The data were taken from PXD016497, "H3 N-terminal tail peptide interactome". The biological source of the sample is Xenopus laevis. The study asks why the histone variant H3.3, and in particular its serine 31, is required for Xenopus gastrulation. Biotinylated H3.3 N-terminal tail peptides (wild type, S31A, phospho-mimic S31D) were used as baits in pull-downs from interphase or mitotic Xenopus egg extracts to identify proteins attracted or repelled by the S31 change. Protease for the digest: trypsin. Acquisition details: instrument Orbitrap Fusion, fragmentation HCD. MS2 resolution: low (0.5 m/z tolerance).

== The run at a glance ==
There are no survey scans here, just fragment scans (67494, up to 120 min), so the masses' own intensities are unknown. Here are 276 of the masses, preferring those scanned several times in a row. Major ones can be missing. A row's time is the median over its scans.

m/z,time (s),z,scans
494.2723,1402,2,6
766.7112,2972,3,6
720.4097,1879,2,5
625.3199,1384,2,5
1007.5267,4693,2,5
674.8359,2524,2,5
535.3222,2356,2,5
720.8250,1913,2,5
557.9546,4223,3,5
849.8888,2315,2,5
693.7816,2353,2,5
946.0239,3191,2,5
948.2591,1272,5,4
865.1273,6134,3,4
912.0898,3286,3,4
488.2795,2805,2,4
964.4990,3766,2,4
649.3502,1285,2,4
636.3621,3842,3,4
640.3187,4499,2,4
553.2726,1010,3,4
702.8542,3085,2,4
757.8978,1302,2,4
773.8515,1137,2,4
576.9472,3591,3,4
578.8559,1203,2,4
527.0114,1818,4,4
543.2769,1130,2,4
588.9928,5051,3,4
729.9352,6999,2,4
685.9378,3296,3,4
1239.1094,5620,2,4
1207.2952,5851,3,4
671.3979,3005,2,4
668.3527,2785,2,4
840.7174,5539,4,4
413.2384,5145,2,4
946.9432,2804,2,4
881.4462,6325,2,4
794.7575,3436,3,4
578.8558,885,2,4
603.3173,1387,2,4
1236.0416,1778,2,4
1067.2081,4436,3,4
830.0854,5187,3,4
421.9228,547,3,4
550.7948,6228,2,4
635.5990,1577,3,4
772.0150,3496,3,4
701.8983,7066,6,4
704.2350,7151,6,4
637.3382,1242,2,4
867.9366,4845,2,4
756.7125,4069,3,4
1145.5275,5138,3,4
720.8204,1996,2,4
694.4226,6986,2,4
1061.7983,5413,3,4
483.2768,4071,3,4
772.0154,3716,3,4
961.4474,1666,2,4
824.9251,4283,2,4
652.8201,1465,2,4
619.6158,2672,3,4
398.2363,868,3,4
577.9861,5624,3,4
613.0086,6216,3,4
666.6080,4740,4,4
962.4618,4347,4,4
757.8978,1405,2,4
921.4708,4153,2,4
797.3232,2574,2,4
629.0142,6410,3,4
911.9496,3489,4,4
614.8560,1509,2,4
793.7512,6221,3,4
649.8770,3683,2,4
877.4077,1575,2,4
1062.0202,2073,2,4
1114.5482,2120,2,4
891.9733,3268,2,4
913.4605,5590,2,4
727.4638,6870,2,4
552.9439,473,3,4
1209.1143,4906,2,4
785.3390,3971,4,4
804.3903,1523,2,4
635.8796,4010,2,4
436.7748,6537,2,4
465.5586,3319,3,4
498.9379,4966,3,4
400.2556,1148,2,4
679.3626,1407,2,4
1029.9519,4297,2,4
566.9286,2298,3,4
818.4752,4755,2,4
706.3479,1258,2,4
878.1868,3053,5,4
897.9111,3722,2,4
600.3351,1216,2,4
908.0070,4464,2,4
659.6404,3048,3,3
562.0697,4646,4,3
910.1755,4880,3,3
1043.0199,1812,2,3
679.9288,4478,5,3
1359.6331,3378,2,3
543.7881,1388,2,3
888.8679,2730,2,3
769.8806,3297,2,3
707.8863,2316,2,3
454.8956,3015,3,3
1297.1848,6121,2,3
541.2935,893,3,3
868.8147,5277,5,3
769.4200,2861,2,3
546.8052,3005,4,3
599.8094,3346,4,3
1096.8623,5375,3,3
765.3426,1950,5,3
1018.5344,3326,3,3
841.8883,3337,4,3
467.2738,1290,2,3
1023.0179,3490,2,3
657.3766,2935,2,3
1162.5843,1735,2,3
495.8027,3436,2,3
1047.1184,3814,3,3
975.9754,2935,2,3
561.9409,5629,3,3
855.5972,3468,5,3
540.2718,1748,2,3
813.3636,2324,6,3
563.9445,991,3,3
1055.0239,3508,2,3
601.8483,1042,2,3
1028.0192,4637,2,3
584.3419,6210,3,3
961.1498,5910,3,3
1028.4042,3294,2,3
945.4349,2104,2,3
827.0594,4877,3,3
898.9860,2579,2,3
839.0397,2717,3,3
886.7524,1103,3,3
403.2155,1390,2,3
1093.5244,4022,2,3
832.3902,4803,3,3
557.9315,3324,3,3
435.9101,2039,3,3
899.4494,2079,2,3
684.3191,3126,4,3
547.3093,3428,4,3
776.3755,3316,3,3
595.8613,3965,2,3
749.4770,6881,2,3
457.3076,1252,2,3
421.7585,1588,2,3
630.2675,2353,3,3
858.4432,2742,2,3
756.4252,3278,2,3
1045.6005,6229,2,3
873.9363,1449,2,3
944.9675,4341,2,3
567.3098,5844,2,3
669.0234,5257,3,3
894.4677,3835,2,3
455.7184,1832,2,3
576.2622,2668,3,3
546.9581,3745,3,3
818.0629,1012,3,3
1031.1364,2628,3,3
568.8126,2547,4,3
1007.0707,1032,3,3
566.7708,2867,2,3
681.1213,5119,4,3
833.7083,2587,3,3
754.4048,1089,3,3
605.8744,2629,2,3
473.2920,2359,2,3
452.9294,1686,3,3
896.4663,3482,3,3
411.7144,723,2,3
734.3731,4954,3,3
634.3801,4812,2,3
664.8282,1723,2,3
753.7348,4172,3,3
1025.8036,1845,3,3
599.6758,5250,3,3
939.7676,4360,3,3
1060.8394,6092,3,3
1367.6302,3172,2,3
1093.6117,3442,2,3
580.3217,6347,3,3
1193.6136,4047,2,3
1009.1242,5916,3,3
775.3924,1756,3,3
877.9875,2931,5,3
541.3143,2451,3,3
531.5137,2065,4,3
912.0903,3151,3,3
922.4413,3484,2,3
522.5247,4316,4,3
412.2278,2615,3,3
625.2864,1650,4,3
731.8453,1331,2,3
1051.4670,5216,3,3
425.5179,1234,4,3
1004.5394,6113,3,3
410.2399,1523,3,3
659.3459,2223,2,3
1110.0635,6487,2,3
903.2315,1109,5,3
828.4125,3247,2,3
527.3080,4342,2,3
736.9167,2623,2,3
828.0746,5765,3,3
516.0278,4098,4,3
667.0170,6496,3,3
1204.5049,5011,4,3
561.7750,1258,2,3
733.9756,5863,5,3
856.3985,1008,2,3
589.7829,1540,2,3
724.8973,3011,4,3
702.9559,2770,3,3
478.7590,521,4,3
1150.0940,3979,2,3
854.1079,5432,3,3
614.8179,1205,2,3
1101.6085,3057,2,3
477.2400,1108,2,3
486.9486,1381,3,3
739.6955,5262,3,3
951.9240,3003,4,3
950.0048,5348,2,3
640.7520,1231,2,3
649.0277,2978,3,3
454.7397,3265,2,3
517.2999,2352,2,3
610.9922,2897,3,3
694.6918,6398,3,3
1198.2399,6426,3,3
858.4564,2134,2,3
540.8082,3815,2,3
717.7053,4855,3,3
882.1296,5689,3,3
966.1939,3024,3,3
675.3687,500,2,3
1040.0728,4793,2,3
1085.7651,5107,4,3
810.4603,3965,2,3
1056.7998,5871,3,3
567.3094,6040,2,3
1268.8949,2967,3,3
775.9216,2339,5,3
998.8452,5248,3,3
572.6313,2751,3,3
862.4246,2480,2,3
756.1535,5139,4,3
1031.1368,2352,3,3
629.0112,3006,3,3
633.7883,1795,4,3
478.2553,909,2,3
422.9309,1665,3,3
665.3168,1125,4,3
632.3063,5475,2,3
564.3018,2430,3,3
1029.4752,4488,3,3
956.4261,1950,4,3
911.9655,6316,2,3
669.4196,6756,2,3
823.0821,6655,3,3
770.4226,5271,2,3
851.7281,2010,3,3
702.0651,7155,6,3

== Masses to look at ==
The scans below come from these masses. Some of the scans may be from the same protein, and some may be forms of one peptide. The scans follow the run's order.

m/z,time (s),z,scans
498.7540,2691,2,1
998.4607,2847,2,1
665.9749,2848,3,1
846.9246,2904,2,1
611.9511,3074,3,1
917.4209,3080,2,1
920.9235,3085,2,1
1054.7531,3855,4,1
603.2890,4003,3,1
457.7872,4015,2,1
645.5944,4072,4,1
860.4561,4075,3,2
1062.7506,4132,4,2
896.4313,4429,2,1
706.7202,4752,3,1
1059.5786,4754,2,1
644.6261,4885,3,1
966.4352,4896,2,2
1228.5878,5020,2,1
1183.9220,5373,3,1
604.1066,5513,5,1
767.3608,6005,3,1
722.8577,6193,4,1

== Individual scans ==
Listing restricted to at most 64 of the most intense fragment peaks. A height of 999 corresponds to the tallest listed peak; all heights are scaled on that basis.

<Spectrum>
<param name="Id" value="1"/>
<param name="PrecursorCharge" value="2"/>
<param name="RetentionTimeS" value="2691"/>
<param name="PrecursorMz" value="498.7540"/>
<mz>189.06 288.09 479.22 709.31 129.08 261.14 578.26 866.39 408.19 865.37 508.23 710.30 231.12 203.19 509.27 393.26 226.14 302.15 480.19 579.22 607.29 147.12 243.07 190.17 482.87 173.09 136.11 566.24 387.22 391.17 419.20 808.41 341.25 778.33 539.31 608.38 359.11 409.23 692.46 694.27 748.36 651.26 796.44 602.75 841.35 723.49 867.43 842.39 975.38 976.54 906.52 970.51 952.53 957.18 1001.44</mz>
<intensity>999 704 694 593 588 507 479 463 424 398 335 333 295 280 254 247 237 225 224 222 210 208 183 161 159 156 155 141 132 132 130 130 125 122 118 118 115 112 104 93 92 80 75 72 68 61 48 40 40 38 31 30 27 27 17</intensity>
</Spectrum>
Leading candidate: MGVMVAFNK
Confidence in the match: 99%
Source protein: acetyl-CoA carboxylase (LOC108715603, A0A1L8HZX3)
Annotated peaks:
129.08 y1-H2O
147.12 y1
189.06 b2
243.07 y2-H2O
261.14 y2
288.09 b3
391.17 y3-NH3 or a4
408.19 y3
409.23 y3 M+1
419.20 b4
479.22 y4
480.19 y4 M+1
578.26 y5
579.22 y5 M+1
709.31 y6
710.30 y6 M+1
808.41 y7
865.37 y8

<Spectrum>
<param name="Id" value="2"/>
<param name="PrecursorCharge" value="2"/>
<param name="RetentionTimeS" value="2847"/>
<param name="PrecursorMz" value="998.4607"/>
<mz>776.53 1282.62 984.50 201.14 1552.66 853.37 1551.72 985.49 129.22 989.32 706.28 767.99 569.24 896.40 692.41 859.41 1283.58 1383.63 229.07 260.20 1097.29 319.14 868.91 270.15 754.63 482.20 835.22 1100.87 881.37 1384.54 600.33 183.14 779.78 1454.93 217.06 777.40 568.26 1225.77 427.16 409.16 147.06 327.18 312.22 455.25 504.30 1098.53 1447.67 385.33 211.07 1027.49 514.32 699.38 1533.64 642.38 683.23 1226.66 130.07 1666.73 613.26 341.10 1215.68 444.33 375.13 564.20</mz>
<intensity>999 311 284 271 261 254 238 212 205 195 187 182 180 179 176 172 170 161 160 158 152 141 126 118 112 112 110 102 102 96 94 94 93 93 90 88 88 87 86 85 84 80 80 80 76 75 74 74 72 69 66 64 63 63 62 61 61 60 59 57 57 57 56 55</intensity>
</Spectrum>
Leading candidate: EVTDPATGQIMFHSYGDK
Confidence in the match: 99%
Source protein: acetyl-CoA carboxylase (LOC108715603, A0A1L8HZX3)
Annotated peaks:
147.06 y1
201.14 a2
211.07 b2-H2O
229.07 b2
312.22 b3-H2O
319.14 y3
427.16 b4-H2O
482.20 y4
514.32 a5
569.24 y5
613.26 b6
683.23 y12-H2O²⁺
692.41 y12²⁺
706.28 y6
776.53 y14²⁺
853.37 y7
881.37 b9-H2O
984.50 y8
985.49 y8 M+1
989.32 p-H2O²⁺
1282.62 y11
1283.58 y11 M+1
1383.63 y12
1384.54 y12 M+1
1533.64 y14-H2O
1551.72 y14
1552.66 y14 M+1
1666.73 y15

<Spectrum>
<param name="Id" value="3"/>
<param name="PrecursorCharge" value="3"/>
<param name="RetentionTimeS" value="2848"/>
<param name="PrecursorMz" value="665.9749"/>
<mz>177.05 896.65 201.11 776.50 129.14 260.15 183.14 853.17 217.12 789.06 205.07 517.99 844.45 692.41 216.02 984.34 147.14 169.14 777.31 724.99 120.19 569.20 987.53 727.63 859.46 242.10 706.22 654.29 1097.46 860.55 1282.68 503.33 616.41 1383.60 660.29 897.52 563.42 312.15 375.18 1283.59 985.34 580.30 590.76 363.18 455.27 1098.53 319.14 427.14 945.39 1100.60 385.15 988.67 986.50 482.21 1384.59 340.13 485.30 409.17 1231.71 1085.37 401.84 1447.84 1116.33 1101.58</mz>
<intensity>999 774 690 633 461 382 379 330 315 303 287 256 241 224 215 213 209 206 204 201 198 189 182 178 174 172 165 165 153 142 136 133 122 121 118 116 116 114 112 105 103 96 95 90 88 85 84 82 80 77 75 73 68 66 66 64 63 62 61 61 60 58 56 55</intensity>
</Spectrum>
The same neutral mass as scan 2, in a different charge state and at about the same time. Recurring here: that scan's y5, y6, y7, y8, y11, y12, y12²⁺ and y14²⁺.
Leading candidate: EVTDPATGQIMFHSYGDK
Confidence in the match: 99%
Source protein: acetyl-CoA carboxylase (LOC108715603, A0A1L8HZX3)
Annotated peaks:
120.19 imm(F)
129.14 y1-H2O
147.14 y1
201.11 a2
312.15 b3-H2O
319.14 y3
409.17 y10³⁺
427.14 b4-H2O or y7²⁺
482.21 y4
517.99 y14³⁺
563.42 b11-H2O²⁺
569.20 y5
660.29 p-H2O³⁺
692.41 y12²⁺
706.22 y6
727.63 y13²⁺
776.50 y14²⁺
853.17 y7
984.34 y8
985.34 y8 M+1
1097.46 y9
1098.53 y9 M+1
1282.68 y11
1283.59 y11 M+1
1383.60 y12
1384.59 y12 M+1

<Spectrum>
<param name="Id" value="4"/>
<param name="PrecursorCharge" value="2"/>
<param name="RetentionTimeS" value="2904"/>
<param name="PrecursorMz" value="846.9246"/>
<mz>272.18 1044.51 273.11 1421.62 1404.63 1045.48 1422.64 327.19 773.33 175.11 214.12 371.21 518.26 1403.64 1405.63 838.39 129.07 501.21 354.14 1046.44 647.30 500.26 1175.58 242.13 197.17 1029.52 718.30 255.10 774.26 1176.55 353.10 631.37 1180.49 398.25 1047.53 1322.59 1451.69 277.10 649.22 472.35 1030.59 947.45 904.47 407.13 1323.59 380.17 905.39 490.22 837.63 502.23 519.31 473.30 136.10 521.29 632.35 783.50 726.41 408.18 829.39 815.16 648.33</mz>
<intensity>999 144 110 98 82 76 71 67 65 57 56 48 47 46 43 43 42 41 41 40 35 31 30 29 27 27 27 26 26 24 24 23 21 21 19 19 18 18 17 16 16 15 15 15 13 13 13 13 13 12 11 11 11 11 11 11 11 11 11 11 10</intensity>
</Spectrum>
Leading candidate: QIEFMPTKAPYDPR
Confidence in the match: 99%
Source protein: acetyl-CoA carboxylase (LOC108715603, A0A1L8HZX3)
Annotated peaks:
136.10 imm(Y)
175.11 y1
214.12 a2
242.13 b2
255.10 y2-NH3
272.18 y2
353.10 b3-H2O
354.14 b3-NH3
371.21 b3
500.26 b4-H2O
501.21 b4-NH3
502.23 b4-NH3 M+1
518.26 b4
519.31 b4 M+1
631.37 b5-H2O
647.30 y5
648.33 y5 M+1
718.30 y6
1029.52 b9-NH3
1030.59 b9-NH3 M+1
1044.51 y9
1045.48 y9 M+1
1175.58 y10
1176.55 y10 M+1
1403.64 b12-H2O
1404.63 b12-NH3
1405.63 b12-NH3 M+1
1421.62 b12
1422.64 b12 M+1

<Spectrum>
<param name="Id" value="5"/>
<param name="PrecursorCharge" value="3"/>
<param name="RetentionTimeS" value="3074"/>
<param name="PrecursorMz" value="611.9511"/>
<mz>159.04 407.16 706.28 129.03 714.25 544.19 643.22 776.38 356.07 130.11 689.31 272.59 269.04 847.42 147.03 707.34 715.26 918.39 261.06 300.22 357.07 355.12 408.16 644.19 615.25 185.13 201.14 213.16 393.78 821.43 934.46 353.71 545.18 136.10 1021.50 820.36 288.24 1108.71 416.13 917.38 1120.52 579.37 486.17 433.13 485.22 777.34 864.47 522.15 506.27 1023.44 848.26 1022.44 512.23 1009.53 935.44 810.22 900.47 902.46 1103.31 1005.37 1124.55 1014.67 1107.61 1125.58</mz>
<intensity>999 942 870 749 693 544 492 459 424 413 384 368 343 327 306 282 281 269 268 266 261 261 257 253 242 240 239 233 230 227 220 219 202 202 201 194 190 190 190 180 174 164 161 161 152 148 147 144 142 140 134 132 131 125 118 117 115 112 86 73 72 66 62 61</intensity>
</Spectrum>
Leading candidate: HMFQVAWNNPSDPYK
Confidence in the match: 99%
Source protein: acetyl-CoA carboxylase (LOC108715603, A0A1L8HZX3)
Annotated peaks:
129.03 y1-H2O
136.10 imm(Y)
147.03 y1
159.04 imm(W)
269.04 b2
272.59 b4²⁺
353.71 y6²⁺
407.16 y3
408.16 y3 M+1
416.13 b3
522.15 y4
544.19 b4
545.18 b4 M+1
615.25 a5
643.22 b5
644.19 b5 M+1
706.28 y6
707.34 y6 M+1
714.25 b6 or b12²⁺
820.36 y7
900.47 b7
917.38 y8-NH3
934.46 y8
935.44 y8 M+1
1120.52 y9

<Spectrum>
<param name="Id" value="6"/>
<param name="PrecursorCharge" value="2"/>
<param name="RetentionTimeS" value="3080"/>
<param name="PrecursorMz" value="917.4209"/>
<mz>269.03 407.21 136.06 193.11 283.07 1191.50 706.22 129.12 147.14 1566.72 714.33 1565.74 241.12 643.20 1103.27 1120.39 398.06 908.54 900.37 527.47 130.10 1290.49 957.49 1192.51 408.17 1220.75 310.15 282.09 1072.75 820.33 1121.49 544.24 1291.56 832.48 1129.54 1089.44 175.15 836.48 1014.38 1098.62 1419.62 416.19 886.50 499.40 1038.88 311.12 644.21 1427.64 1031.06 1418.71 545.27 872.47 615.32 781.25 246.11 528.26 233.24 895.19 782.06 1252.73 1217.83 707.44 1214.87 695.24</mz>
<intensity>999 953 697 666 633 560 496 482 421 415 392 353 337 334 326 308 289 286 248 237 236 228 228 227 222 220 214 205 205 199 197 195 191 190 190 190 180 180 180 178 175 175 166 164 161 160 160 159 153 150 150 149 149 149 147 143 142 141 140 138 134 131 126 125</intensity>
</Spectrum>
The same neutral mass as scan 5, at another charge and at about the same time. Recurring here: that scan's b4, b5, b7, y1, y3, y6, y7 and y9.
Leading candidate: HMFQVAWNNPSDPYK
Confidence in the match: 99%
Source protein: acetyl-CoA carboxylase (LOC108715603, A0A1L8HZX3)
Annotated peaks:
129.12 y1-H2O
136.06 imm(Y)
147.14 y1
241.12 a2
269.03 b2
310.15 y2
398.06 b3-H2O
407.21 y3
408.17 y3 M+1
416.19 b3
544.24 b4
615.32 a5
643.20 b5
644.21 b5 M+1
706.22 y6
714.33 b6
820.33 y7
900.37 b7
908.54 p-H2O²⁺
1014.38 b8
1120.39 y9
1121.49 y9 M+1
1191.50 y10
1192.51 y10 M+1
1290.49 y11
1291.56 y11 M+1
1418.71 y12
1427.64 b12
1565.74 y13
1566.72 y13 M+1

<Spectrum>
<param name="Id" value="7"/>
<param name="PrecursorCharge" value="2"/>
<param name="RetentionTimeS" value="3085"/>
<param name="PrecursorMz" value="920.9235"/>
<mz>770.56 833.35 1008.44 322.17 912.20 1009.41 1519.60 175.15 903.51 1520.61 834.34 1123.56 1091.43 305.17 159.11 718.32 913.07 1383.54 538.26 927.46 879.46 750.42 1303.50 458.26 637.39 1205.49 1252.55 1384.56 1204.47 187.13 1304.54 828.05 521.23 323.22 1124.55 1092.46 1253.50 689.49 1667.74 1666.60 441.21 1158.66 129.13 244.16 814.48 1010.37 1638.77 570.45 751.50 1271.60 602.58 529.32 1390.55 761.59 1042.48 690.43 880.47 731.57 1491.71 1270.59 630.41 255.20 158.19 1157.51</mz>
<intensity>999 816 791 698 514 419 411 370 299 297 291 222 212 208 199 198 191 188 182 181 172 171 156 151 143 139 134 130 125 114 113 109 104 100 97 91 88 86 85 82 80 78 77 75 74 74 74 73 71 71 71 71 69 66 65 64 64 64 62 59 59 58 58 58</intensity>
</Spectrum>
Leading candidate: SVDRMEDEELVSEFR
Confidence in the match: 99%
Source protein: acetyl-CoA carboxylase (LOC108715603, A0A1L8HZX3)
Annotated peaks:
158.19 y1-NH3
159.11 a2
175.15 y1
187.13 b2
305.17 y2-NH3
322.17 y2
441.21 b4-NH3
458.26 b4
521.23 y4-NH3
538.26 y4
637.39 y5
718.32 b6
750.42 y6
751.50 y6 M+1
761.59 y12-H2O²⁺
770.56 y12²⁺
828.05 y13²⁺
833.35 b7
834.34 b7 M+1
879.46 y7
880.47 y7 M+1
912.20 p-H2O²⁺
1008.44 y8
1009.41 y8 M+1
1091.43 b9
1092.46 b9 M+1
1123.56 y9
1124.55 y9 M+1
1204.47 b10
1252.55 y10
1253.50 y10 M+1
1303.50 b11
1304.54 b11 M+1
1383.54 y11
1384.56 y11 M+1
1390.55 b12
1491.71 a13
1519.60 b13
1520.61 b13 M+1
1638.77 a14
1666.60 b14
1667.74 b14 M+1

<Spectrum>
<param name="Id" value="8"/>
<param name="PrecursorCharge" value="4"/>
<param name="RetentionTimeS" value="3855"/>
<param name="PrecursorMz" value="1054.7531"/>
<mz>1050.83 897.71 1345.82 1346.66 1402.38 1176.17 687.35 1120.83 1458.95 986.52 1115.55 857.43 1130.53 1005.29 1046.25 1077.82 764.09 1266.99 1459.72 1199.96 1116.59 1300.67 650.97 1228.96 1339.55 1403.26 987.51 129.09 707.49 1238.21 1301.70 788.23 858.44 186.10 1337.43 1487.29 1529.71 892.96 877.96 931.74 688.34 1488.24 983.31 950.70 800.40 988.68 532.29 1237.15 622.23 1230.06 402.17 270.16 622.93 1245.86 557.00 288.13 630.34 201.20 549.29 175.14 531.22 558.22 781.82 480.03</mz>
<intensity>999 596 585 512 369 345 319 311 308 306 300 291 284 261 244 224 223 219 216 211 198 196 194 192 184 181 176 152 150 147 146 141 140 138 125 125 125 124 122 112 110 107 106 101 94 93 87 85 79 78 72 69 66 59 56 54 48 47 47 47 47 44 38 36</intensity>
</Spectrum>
Leading candidate: ISSMNSAHCEHVEDEGESRYVLTDIIGKEEGIGVENLR
Confidence in the match: 98%
Source protein: acetyl-CoA carboxylase (LOC108715603, A0A1L8HZX3)
Annotated peaks:
175.14 y1
201.20 b2
402.17 y3
531.22 y4
549.29 y10-H2O²⁺
622.23 y11²⁺
630.34 y5
650.97 y12²⁺
687.35 y6
688.34 y6 M+1
707.49 y13²⁺
764.09 y14²⁺
800.40 y7
857.43 y8
858.44 y8 M+1
892.96 y24³⁺
897.71 b24³⁺
986.52 y9
987.51 y9 M+1
1077.82 b29³⁺
1115.55 y10
1116.59 y10 M+1
1120.83 b30³⁺
1130.53 y30³⁺
1176.17 y31³⁺
1199.96 y32³⁺
1245.86 y22²⁺
1300.67 y12
1301.70 y12 M+1
1339.55 y36³⁺
1345.82 b24²⁺
1402.38 b25²⁺
1458.95 b26²⁺
1487.29 b27²⁺

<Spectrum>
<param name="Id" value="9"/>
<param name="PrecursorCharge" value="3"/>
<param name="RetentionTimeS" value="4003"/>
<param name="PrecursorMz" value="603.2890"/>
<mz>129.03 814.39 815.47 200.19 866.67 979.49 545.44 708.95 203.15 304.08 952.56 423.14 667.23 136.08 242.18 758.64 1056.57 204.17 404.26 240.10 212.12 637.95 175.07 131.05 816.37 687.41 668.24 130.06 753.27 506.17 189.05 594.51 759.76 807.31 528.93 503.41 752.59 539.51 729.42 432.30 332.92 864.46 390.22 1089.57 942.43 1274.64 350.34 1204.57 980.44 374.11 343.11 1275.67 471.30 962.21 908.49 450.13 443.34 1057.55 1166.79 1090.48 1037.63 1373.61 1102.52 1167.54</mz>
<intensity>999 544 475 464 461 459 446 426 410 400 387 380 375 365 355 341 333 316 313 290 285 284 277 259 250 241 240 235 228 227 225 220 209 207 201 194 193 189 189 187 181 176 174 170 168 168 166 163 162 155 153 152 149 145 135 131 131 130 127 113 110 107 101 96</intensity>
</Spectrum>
Leading candidate: M(+15.99)GVMVAFNKFEDFTR
Confidence in the match: 50%
Runners-up: MGVM(+15.99)VAFNKFEDFTR [45%]
Too few site-determining ions to place the modification firmly.
Source protein: acetyl-CoA carboxylase (LOC108715603, A0A1L8HZX3)
Annotated peaks, taking the likeliest candidate:
175.07 y1
212.12 y3²⁺
304.08 b3
423.14 y3
506.17 a5
528.93 y8²⁺
637.95 y10²⁺
667.23 y5
687.41 y11²⁺
753.27 y12²⁺
814.39 y6
942.43 y7
1056.57 y8
1057.55 y8 M+1
1274.64 y10
1275.67 y10 M+1
1373.61 y11

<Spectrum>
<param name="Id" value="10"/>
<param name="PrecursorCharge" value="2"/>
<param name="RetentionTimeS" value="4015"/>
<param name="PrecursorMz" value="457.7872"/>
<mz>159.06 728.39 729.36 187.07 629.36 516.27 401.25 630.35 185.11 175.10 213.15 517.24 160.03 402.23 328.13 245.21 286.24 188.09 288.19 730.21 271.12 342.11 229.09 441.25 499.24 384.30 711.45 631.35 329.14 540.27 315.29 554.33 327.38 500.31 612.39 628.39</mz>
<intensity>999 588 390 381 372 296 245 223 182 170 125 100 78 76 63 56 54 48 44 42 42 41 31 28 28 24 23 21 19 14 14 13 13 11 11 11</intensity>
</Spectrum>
Leading candidate: SVVLDLLR
Confidence in the match: 99%
Source protein: acetyl-CoA carboxylase (LOC108715603, A0A1L8HZX3)
Annotated peaks:
159.06 a2
175.10 y1
187.07 b2
271.12 y2-NH3
286.24 b3
288.19 y2
384.30 y3-NH3
401.25 y3
402.23 y3 M+1
499.24 y4-NH3
500.31 y4-NH3 M+1
516.27 y4
517.24 y4 M+1
629.36 y5
711.45 y6-NH3
728.39 y6

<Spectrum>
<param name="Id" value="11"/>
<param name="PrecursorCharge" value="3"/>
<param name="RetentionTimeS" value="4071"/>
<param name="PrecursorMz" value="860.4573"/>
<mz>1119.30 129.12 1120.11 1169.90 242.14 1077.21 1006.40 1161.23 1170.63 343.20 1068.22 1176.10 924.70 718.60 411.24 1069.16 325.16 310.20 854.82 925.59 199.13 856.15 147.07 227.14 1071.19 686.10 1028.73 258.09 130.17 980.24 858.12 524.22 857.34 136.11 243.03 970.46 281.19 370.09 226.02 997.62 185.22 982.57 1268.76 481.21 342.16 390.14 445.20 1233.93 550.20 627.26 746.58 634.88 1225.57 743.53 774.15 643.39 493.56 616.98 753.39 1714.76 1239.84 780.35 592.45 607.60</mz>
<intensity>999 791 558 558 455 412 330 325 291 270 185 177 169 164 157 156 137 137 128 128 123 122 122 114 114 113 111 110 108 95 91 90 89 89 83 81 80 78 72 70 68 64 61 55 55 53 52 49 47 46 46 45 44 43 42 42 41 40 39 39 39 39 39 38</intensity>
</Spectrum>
Leading candidate: LKTPEYPNGREIIVICNDITYK
Confidence in the match: 99%
Source protein: acetyl-CoA carboxylase (LOC108715603, A0A1L8HZX3)
Annotated peaks:
129.12 y1-H2O
136.11 imm(Y)
147.07 y1
242.14 b2
310.20 y2
325.16 b3-H2O
343.20 b3
411.24 y3
524.22 y4
643.39 b11²⁺
686.10 b18³⁺
746.58 y19³⁺
753.39 y6
780.35 y20³⁺
856.15 y7
924.70 y16²⁺
982.57 b9-H2O
1006.40 y17²⁺
1028.73 b18²⁺
1119.30 y19²⁺
1169.90 y20²⁺
1233.93 y21²⁺

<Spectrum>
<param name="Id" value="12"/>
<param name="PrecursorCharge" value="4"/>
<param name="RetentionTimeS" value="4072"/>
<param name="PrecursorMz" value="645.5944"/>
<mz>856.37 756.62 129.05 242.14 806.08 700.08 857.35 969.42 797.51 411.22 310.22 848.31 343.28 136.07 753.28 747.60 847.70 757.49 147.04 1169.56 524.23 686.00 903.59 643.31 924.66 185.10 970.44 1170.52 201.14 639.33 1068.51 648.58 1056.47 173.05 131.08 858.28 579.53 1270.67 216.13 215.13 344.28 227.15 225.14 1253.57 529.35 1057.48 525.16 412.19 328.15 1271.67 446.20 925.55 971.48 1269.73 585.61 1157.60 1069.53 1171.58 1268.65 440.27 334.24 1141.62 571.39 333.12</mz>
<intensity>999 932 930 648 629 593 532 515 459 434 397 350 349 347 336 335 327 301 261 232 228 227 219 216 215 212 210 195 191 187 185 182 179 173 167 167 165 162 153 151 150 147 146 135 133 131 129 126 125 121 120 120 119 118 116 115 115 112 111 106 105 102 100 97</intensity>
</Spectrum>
The same neutral mass as scan 11, in a different charge state and at about the same time. Shared peaks include scan 11's y1, y2, y3, y4, y6, y7, y16²⁺ and y20²⁺.
Leading candidate: LKTPEYPNGREIIVICNDITYK
Confidence in the match: 99%
Source protein: acetyl-CoA carboxylase (LOC108715603, A0A1L8HZX3)
Annotated peaks:
129.05 y1-H2O
136.07 imm(Y)
147.04 y1
225.14 b2-NH3
242.14 b2
310.22 y2
343.28 b3
411.22 y3
412.19 y3 M+1
440.27 b4
524.23 y4
639.33 y5
643.31 b11²⁺
686.00 b18³⁺
700.08 b12²⁺
747.60 b13-H2O²⁺
753.28 y6
756.62 b13²⁺
806.08 b14²⁺
856.37 y7
857.35 y7 M+1
924.66 y16²⁺
969.42 y8
970.44 y8 M+1
1068.51 y9
1069.53 y9 M+1
1169.56 y20²⁺

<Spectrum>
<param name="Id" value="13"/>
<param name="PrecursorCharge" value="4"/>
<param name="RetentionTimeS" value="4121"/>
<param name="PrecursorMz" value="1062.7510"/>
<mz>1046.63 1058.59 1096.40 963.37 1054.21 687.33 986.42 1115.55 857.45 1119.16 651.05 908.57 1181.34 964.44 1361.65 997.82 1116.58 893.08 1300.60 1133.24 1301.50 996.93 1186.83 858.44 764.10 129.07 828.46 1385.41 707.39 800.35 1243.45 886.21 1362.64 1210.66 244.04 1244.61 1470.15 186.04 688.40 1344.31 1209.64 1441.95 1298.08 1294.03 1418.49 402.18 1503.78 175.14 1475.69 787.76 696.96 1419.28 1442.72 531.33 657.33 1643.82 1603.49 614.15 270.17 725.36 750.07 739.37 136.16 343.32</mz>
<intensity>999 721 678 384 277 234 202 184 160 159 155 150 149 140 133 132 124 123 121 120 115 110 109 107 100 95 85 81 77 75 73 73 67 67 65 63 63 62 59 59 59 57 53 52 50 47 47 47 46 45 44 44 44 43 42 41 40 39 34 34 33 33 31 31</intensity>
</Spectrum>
Leading candidate: ISSMNSAHC(+31.99)EHVEDEGESRYVLTDIIGKEEGIGVENLR
Confidence in the match: 25%
Runners-up: ISSM(+31.99)NSAHCEHVEDEGESRYVLTDIIGKEEGIGVENLR [5%]; other [70%]
Too few site-determining ions to place the modification firmly.
Source protein: acetyl-CoA carboxylase (LOC108715603, A0A1L8HZX3), if the peptide is right
Annotated peaks, taking the likeliest candidate:
136.16 imm(Y)
175.14 y1
402.18 y3
531.33 y4
651.05 y12²⁺
687.33 y6
688.40 y6 M+1
707.39 y13²⁺
764.10 y14²⁺
787.76 y21³⁺
828.46 b8
857.45 y8
858.44 y8 M+1
893.08 y24³⁺
963.37 b9
964.44 b9 M+1
986.42 y9
1058.59 p-H2O⁴⁺
1115.55 y10
1116.58 y10 M+1
1181.34 y21²⁺
1186.83 y31³⁺
1300.60 y12
1301.50 y12 M+1
1361.65 b24²⁺

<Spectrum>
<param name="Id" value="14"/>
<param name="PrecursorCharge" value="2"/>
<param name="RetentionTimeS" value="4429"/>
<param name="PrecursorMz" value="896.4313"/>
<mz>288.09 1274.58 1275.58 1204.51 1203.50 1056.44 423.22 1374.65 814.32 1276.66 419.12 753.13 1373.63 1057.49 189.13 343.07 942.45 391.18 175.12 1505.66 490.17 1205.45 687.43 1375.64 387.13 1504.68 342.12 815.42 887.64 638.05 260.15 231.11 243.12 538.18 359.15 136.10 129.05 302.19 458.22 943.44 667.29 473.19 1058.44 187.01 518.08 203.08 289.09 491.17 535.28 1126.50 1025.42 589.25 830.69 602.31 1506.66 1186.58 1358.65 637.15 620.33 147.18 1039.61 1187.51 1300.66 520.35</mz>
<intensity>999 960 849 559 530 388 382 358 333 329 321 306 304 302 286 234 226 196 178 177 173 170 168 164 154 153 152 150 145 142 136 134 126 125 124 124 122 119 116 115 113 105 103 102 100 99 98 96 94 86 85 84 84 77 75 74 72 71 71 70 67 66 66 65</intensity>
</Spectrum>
Compared with scan 1, this peptide measures about 795.35 Da heavier. Recurring here: that scan's b2, b3 and b4. Shifted by that mass: that scan's y1 to 942.45 (y7 here), y2 to 1056.44 (y8 here), y3 to 1203.50 (y9 here), y4 to 1274.58 (y10 here), y5 to 1373.63 (y11 here).
Leading candidate: MGVMVAFNKFEDFTR
Confidence in the match: 99%
Source protein: acetyl-CoA carboxylase (LOC108715603, A0A1L8HZX3)
Annotated peaks:
175.12 y1
189.13 b2
260.15 a3
288.09 b3
391.18 a4
419.12 b4
423.22 y3
490.17 a5
518.08 b5
538.18 y4
589.25 b6
602.31 y9²⁺
638.05 y10²⁺
667.29 y5
687.43 y11²⁺
753.13 y12²⁺
814.32 y6
815.42 y6 M+1
887.64 p-H2O²⁺
942.45 y7
943.44 y7 M+1
1039.61 y8-NH3
1056.44 y8
1057.49 y8 M+1
1186.58 y9-NH3
1187.51 y9-NH3 M+1
1203.50 y9
1274.58 y10
1275.58 y10 M+1
1373.63 y11
1504.68 y12
1505.66 y12 M+1

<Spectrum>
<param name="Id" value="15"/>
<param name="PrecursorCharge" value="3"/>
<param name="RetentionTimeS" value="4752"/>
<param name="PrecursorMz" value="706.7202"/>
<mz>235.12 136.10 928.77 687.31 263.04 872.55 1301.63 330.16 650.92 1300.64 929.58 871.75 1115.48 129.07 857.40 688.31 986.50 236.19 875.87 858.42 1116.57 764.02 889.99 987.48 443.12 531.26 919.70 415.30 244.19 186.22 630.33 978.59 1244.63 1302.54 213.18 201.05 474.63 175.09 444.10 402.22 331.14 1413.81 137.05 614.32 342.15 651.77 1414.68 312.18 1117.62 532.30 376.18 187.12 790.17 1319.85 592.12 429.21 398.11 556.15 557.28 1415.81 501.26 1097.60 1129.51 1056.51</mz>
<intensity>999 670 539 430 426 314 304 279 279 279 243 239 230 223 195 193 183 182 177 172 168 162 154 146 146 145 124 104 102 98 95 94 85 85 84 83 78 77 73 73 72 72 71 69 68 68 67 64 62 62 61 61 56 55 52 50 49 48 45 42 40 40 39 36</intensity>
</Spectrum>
Against scan 8, this peptide measures about 2097.84 Da lighter. The peaks in common include that scan's y4, y5, y6, y8, y9, y10, y12 and y14²⁺.
Leading candidate: YVLTDIIGKEEGIGVENLR
Confidence in the match: 99%
Source protein: acetyl-CoA carboxylase (LOC108715603, A0A1L8HZX3)
Annotated peaks:
136.10 imm(Y)
175.09 y1
235.12 a2
263.04 b2
376.18 b3
402.22 y3
415.30 y11³⁺
429.21 y8²⁺
531.26 y4
532.30 y4 M+1
592.12 b5
630.33 y5
650.92 y12²⁺ or b12-H2O²⁺
687.31 y6
688.31 y6 M+1
764.02 y14²⁺
857.40 y8
871.75 y16²⁺
919.70 y17-H2O²⁺
928.77 y17²⁺
986.50 y9
987.48 y9 M+1
1115.48 y10
1116.57 y10 M+1
1244.63 b11-NH3
1300.64 y12
1413.81 y13

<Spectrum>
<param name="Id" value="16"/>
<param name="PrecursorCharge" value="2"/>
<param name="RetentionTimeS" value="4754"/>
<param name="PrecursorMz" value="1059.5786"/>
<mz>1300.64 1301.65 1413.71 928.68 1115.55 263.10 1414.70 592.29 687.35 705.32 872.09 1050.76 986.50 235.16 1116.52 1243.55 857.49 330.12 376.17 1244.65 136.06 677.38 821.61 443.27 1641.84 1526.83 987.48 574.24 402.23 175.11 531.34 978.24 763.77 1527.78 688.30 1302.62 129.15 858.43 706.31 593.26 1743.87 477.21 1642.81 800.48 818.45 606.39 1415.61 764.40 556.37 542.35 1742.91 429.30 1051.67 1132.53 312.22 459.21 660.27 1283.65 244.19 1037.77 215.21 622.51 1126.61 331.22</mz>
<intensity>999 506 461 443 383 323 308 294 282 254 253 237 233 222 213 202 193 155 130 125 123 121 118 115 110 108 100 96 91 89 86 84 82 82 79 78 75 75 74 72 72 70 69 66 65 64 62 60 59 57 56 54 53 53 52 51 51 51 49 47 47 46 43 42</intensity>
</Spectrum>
Same neutral mass as scan 15, in a different charge state and at about the same time. The peaks in common include that scan's y4, y9, y10, y12, y13, y14²⁺, y16²⁺ and y17²⁺.
Leading candidate: YVLTDIIGKEEGIGVENLR
Confidence in the match: 99%
Source protein: acetyl-CoA carboxylase (LOC108715603, A0A1L8HZX3)
Annotated peaks:
175.11 y1
235.16 a2
263.10 b2
376.17 b3
402.23 y3
459.21 b4-H2O
477.21 b4
531.34 y4
574.24 b5-H2O
592.29 b5
593.26 b5 M+1
677.38 a6
687.35 y6 or b6-H2O
705.32 b6
706.31 b6 M+1
763.77 y14²⁺
818.45 b7
821.61 y15²⁺
857.49 y8 or b8-H2O
872.09 y16²⁺
928.68 y17²⁺
978.24 y18²⁺
986.50 y9
987.48 y9 M+1
1050.76 p-H2O²⁺
1115.55 y10
1116.52 y10 M+1
1132.53 b10
1243.55 y11
1283.65 y12-NH3
1300.64 y12
1301.65 y12 M+1
1413.71 y13
1414.70 y13 M+1
1526.83 y14
1527.78 y14 M+1
1641.84 y15
1642.81 y15 M+1
1742.91 y16
1743.87 y16 M+1

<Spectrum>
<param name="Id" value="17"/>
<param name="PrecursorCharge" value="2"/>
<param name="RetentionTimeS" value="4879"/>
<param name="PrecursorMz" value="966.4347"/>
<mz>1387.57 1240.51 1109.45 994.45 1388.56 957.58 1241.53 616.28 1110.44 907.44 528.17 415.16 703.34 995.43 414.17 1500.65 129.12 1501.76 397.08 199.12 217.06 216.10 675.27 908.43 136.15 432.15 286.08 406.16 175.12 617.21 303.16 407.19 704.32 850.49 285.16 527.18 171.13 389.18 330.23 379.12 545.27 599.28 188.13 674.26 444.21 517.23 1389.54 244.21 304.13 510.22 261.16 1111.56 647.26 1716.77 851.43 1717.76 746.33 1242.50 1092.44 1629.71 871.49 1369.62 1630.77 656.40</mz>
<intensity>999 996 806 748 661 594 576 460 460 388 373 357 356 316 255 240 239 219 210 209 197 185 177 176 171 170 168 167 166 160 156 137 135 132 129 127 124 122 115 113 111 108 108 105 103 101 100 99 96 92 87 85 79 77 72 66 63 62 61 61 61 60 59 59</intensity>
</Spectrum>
Leading candidate: QSSELFMDSGFSPLCQR
Confidence in the match: 99%
Source protein: acetyl-CoA carboxylase (LOC108715603, A0A1L8HZX3)
Annotated peaks:
175.12 y1
188.13 a2
199.12 b2-NH3
216.10 b2
285.16 y2-H2O or b3-H2O
286.08 b3-NH3 or y2-NH3
303.16 y2 or b3
389.18 y3-NH3
406.16 y3
414.17 b4-H2O
415.16 b4-NH3
432.15 b4
517.23 a5
527.18 b5-H2O
528.17 b5-NH3
545.27 b5
599.28 y5-NH3
616.28 y5
617.21 y5 M+1
674.26 b6-H2O
675.27 b6-NH3
703.34 y6
704.32 y6 M+1
850.49 y7
851.43 y7 M+1
907.44 y8
908.43 y8 M+1
957.58 p-H2O²⁺
994.45 y9
995.43 y9 M+1
1092.44 y10-NH3
1109.45 y10
1110.44 y10 M+1
1240.51 y11
1241.53 y11 M+1
1369.62 y12-H2O
1387.57 y12
1388.56 y12 M+1
1500.65 y13
1501.76 y13 M+1
1716.77 y15
1717.76 y15 M+1

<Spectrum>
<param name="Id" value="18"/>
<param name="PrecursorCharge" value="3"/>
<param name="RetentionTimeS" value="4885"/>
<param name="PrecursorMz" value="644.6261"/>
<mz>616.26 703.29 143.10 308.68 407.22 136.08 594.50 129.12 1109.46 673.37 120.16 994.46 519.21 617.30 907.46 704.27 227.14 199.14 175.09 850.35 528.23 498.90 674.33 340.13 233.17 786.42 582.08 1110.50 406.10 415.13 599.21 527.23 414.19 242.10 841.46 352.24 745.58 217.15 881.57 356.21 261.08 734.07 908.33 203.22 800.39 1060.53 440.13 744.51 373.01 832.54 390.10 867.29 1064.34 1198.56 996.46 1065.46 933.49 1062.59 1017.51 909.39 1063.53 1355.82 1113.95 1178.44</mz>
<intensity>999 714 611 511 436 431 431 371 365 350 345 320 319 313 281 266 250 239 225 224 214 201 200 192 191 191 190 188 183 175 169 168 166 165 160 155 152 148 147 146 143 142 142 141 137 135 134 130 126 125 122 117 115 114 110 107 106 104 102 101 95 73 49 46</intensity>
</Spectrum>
The same neutral mass as scan 17, at another charge and at about the same time. The peaks in common include scan 17's y1, y3, y5, y6, y7, y8, y9 and y10.
Leading candidate: QSSELFMDSGFSPLCQR
Confidence in the match: 99%
Source protein: acetyl-CoA carboxylase (LOC108715603, A0A1L8HZX3)
Annotated peaks:
120.16 imm(F)
175.09 y1
308.68 y5²⁺
352.24 y6²⁺
406.10 y3
414.19 b4-H2O
415.13 b4-NH3
519.21 y4
527.23 b5-H2O
528.23 b5-NH3
599.21 y5-NH3
616.26 y5
617.30 y5 M+1
703.29 y6
704.27 y6 M+1
850.35 y7
907.46 y8
908.33 y8 M+1
994.46 y9
1109.46 y10
1110.50 y10 M+1

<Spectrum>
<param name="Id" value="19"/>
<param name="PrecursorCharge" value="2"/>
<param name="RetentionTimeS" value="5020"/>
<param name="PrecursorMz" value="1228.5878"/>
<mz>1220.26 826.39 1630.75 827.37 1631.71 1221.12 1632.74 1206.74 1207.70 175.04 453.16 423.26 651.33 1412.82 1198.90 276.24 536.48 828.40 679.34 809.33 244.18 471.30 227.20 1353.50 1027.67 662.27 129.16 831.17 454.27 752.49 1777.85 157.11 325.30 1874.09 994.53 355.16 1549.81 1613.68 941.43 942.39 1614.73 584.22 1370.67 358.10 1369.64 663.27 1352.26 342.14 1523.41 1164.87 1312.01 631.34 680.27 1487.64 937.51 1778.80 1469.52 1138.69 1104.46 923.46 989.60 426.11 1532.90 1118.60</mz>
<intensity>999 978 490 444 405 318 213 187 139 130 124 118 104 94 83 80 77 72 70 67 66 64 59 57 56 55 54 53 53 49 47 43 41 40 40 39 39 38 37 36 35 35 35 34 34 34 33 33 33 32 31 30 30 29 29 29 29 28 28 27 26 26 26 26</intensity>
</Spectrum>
Leading candidate: RFQAQSLGTTYVYDFPEMFR
Confidence in the match: 99%
Source protein: acetyl-CoA carboxylase (LOC108715603, A0A1L8HZX3)
Annotated peaks:
129.16 a1
157.11 y1-H2O
175.04 y1
276.24 a2
453.16 y3
631.34 b5
662.27 y5-NH3
679.34 y5
680.27 y5 M+1
809.33 y6-NH3
826.39 y6
827.37 y6 M+1
923.46 y7-H2O
941.43 y7
989.60 b9
1104.46 y8
1487.64 a13
1613.68 b14-NH3
1614.73 b14-NH3 M+1
1630.75 b14
1631.71 b14 M+1
1777.85 b15
1778.80 b15 M+1

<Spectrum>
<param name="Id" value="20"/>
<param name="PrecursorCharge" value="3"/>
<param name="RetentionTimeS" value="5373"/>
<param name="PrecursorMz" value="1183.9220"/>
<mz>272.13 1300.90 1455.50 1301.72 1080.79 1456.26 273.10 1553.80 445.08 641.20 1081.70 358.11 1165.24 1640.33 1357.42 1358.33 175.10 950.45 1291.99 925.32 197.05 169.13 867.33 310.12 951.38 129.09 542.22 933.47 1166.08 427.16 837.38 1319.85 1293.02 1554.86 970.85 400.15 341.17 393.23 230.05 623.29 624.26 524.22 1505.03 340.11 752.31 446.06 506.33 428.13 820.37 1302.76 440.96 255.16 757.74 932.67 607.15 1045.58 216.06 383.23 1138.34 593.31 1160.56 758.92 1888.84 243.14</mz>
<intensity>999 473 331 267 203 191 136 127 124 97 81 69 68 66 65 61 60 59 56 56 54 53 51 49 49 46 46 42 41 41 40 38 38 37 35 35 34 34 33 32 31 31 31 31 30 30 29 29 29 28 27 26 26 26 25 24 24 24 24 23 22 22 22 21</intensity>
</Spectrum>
Leading candidate: DNQSPVPVIPPMDPVDRQIEFMPTKAPYDPR
Confidence in the match: 90%
Source protein: acetyl-CoA carboxylase (LOC108715603, A0A1L8HZX3)
Annotated peaks:
175.10 y1
230.05 b2
255.16 y2-NH3
272.13 y2
340.11 b3-H2O
358.11 b3
427.16 b4-H2O
445.08 b4
446.06 b4 M+1
542.22 b5
623.29 b6-H2O
641.20 b6
820.37 b8-NH3
837.38 b8
933.47 b9-NH3
950.45 b9
1080.79 y18²⁺
1300.90 y22²⁺
1357.42 y23²⁺
1455.50 y25²⁺
1505.03 y26²⁺
1553.80 y27²⁺

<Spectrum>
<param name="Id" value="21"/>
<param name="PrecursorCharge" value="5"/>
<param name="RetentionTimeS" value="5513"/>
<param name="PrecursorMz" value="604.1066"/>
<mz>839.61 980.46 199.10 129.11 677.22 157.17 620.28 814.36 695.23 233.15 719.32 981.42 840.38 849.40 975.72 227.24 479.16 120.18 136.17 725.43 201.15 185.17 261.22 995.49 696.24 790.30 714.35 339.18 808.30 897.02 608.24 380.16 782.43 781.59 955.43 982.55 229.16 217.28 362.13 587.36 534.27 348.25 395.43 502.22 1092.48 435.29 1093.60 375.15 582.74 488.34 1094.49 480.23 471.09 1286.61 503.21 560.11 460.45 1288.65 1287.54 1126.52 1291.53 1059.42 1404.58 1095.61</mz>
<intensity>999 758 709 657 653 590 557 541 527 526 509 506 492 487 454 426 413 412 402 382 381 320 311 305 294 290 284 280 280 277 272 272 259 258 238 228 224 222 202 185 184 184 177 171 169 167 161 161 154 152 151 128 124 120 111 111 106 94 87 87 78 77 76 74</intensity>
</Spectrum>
Leading candidate: HNQVESIFLSAIDLYGHQFCPDNLKK
Confidence in the match: 99%
Source protein: acetyl-CoA carboxylase (LOC108715603, A0A1L8HZX3)
Annotated peaks:
120.18 imm(F)
129.11 y1-H2O
136.17 imm(Y)
348.25 b6²⁺
362.13 b3-H2O
380.16 b3
479.16 b4
480.23 b4 M+1
502.22 y4
560.11 y14³⁺
608.24 b5
677.22 b6-H2O
695.23 b6
696.24 b6 M+1
714.35 y6
725.43 y12²⁺
790.30 b7-H2O
808.30 b7
839.61 y14²⁺
955.43 b8
1092.48 y9
1286.61 y11
1287.54 y11 M+1

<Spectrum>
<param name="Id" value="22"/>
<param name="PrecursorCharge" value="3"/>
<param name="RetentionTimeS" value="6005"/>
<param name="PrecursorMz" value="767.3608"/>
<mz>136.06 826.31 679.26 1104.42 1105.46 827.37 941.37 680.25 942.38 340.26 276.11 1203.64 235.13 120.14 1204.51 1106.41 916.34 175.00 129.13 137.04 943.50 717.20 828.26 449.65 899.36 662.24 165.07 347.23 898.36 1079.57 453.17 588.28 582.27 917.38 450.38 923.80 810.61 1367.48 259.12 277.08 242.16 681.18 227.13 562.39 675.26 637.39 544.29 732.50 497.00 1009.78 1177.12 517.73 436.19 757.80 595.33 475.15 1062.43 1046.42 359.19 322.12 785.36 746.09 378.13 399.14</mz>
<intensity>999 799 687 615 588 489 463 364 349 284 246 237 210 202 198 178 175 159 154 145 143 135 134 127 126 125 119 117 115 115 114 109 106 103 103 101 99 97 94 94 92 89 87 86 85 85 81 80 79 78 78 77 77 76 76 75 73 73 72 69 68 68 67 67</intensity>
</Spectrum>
Compared with scan 19, this peptide measures about 156.10 Da lighter. Shared peaks include scan 19's y1, y3, y5, y6, y7 and y8. Moved by the same mass: scan 19's b5 to 475.15 (b4 here).
Leading candidate: FQAQSLGTTYVYDFPEMFR
Confidence in the match: 99%
Source protein: acetyl-CoA carboxylase (LOC108715603, A0A1L8HZX3)
Annotated peaks:
136.06 imm(Y)
175.00 y1
227.13 y3²⁺
259.12 b2-NH3
276.11 b2
322.12 y2
340.26 y5²⁺
347.23 b3
436.19 y3-NH3
453.17 y3
475.15 b4
544.29 b5-H2O
582.27 y4
662.24 y5-NH3
675.26 b6
679.26 y5
826.31 y6
827.37 y6 M+1
941.37 y7
942.38 y7 M+1
1104.42 y8
1203.64 y9
1204.51 y9 M+1

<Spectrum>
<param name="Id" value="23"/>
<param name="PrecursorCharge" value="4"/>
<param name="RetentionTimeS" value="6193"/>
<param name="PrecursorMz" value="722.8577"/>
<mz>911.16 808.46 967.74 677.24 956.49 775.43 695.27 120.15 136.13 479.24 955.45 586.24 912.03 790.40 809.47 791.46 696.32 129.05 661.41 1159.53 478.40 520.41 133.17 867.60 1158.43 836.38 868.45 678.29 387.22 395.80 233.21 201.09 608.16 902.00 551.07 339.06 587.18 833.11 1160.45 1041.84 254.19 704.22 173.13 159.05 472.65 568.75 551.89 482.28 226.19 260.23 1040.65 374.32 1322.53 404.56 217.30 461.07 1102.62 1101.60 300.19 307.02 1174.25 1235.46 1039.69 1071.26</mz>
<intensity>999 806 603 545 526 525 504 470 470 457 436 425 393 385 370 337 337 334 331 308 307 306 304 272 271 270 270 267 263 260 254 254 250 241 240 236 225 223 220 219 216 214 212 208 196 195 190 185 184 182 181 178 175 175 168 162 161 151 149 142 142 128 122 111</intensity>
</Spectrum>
Relative to scan 21, the neutral mass is about 128.09 Da lighter. The peaks in common include scan 21's b4, b5, b6, b7 and b8. Shifted by that mass, divided by the ion's charge: that scan's y4 to 374.32 (y3 here), y6 to 586.24 (y5 here), y11 to 1158.43 (y10 here), y14²⁺ to 775.43 (y13²⁺ here).
Leading candidate: HNQVESIFLSAIDLYGHQFCPDNLK
Confidence in the match: 99%
Source protein: acetyl-CoA carboxylase (LOC108715603, A0A1L8HZX3)
Annotated peaks:
120.15 imm(F)
129.05 y1-H2O
136.13 imm(Y)
260.23 y2
374.32 y3
478.40 b8²⁺
479.24 b4
586.24 y5
608.16 b5
661.41 y11²⁺ or b12-H2O²⁺
677.24 b6-H2O
695.27 b6
775.43 y13²⁺
790.40 b7-H2O
808.46 b7
809.47 b7 M+1
836.38 y7
867.60 y15²⁺
902.00 y16-H2O²⁺
911.16 y16²⁺
955.45 b8
967.74 y17²⁺
1101.60 y9
1158.43 y10

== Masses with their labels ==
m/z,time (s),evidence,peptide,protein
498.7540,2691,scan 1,MGVMVAFNK,acetyl-CoA carboxylase (A0A1L8HZX3)
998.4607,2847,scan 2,EVTDPATGQIMFHSYGDK,acetyl-CoA carboxylase (A0A1L8HZX3)
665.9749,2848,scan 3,EVTDPATGQIMFHSYGDK,acetyl-CoA carboxylase (A0A1L8HZX3)
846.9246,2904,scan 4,QIEFMPTKAPYDPR,acetyl-CoA carboxylase (A0A1L8HZX3)
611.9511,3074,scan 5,HMFQVAWNNPSDPYK,acetyl-CoA carboxylase (A0A1L8HZX3)
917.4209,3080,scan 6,HMFQVAWNNPSDPYK,acetyl-CoA carboxylase (A0A1L8HZX3)
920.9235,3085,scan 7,SVDRMEDEELVSEFR,acetyl-CoA carboxylase (A0A1L8HZX3)
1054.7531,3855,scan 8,ISSMNSAHCEHVEDEGESRYVLTDIIGKEEGIGVENLR,acetyl-CoA carboxylase (A0A1L8HZX3)
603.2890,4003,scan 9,M(+15.99)GVMVAFNKFEDFTR (site uncertain),acetyl-CoA carboxylase (A0A1L8HZX3)
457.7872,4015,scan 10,SVVLDLLR,acetyl-CoA carboxylase (A0A1L8HZX3)
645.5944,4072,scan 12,LKTPEYPNGREIIVICNDITYK,acetyl-CoA carboxylase (A0A1L8HZX3)
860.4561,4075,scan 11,LKTPEYPNGREIIVICNDITYK,acetyl-CoA carboxylase (A0A1L8HZX3)
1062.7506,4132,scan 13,ISSMNSAHC(+31.99)EHVEDEGESRYVLTDIIGKEEGIGVENLR (only a guess),"acetyl-CoA carboxylase (A0A1L8HZX3), if the peptide is right"
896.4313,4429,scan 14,MGVMVAFNKFEDFTR,acetyl-CoA carboxylase (A0A1L8HZX3)
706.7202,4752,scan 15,YVLTDIIGKEEGIGVENLR,acetyl-CoA carboxylase (A0A1L8HZX3)
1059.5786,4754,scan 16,YVLTDIIGKEEGIGVENLR,acetyl-CoA carboxylase (A0A1L8HZX3)
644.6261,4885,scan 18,QSSELFMDSGFSPLCQR,acetyl-CoA carboxylase (A0A1L8HZX3)
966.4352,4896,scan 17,QSSELFMDSGFSPLCQR,acetyl-CoA carboxylase (A0A1L8HZX3)
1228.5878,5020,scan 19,RFQAQSLGTTYVYDFPEMFR,acetyl-CoA carboxylase (A0A1L8HZX3)
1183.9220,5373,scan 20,DNQSPVPVIPPMDPVDRQIEFMPTKAPYDPR,acetyl-CoA carboxylase (A0A1L8HZX3)
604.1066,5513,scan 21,HNQVESIFLSAIDLYGHQFCPDNLKK,acetyl-CoA carboxylase (A0A1L8HZX3)
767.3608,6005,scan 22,FQAQSLGTTYVYDFPEMFR,acetyl-CoA carboxylase (A0A1L8HZX3)
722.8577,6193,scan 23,HNQVESIFLSAIDLYGHQFCPDNLK,acetyl-CoA carboxylase (A0A1L8HZX3)

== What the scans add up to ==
- Scans 1, 2, 3, 4, 5, 6, 7, 8, 9, 10, 11, 12, 14, 15, 16, 17, 18, 19, 20, 21, 22 and 23: 16 peptides of acetyl-CoA carboxylase (LOC108715603, A0A1L8HZX3). These scans cover residues 1088-1095, 1200-1225, 1317-1348, 1397-1411, 1634-1651, 1674-1693, 1745-1766, 1811-1825, 1840-1877 and 1984-2014 of its 2426 residues. Scan 13 may belong here too.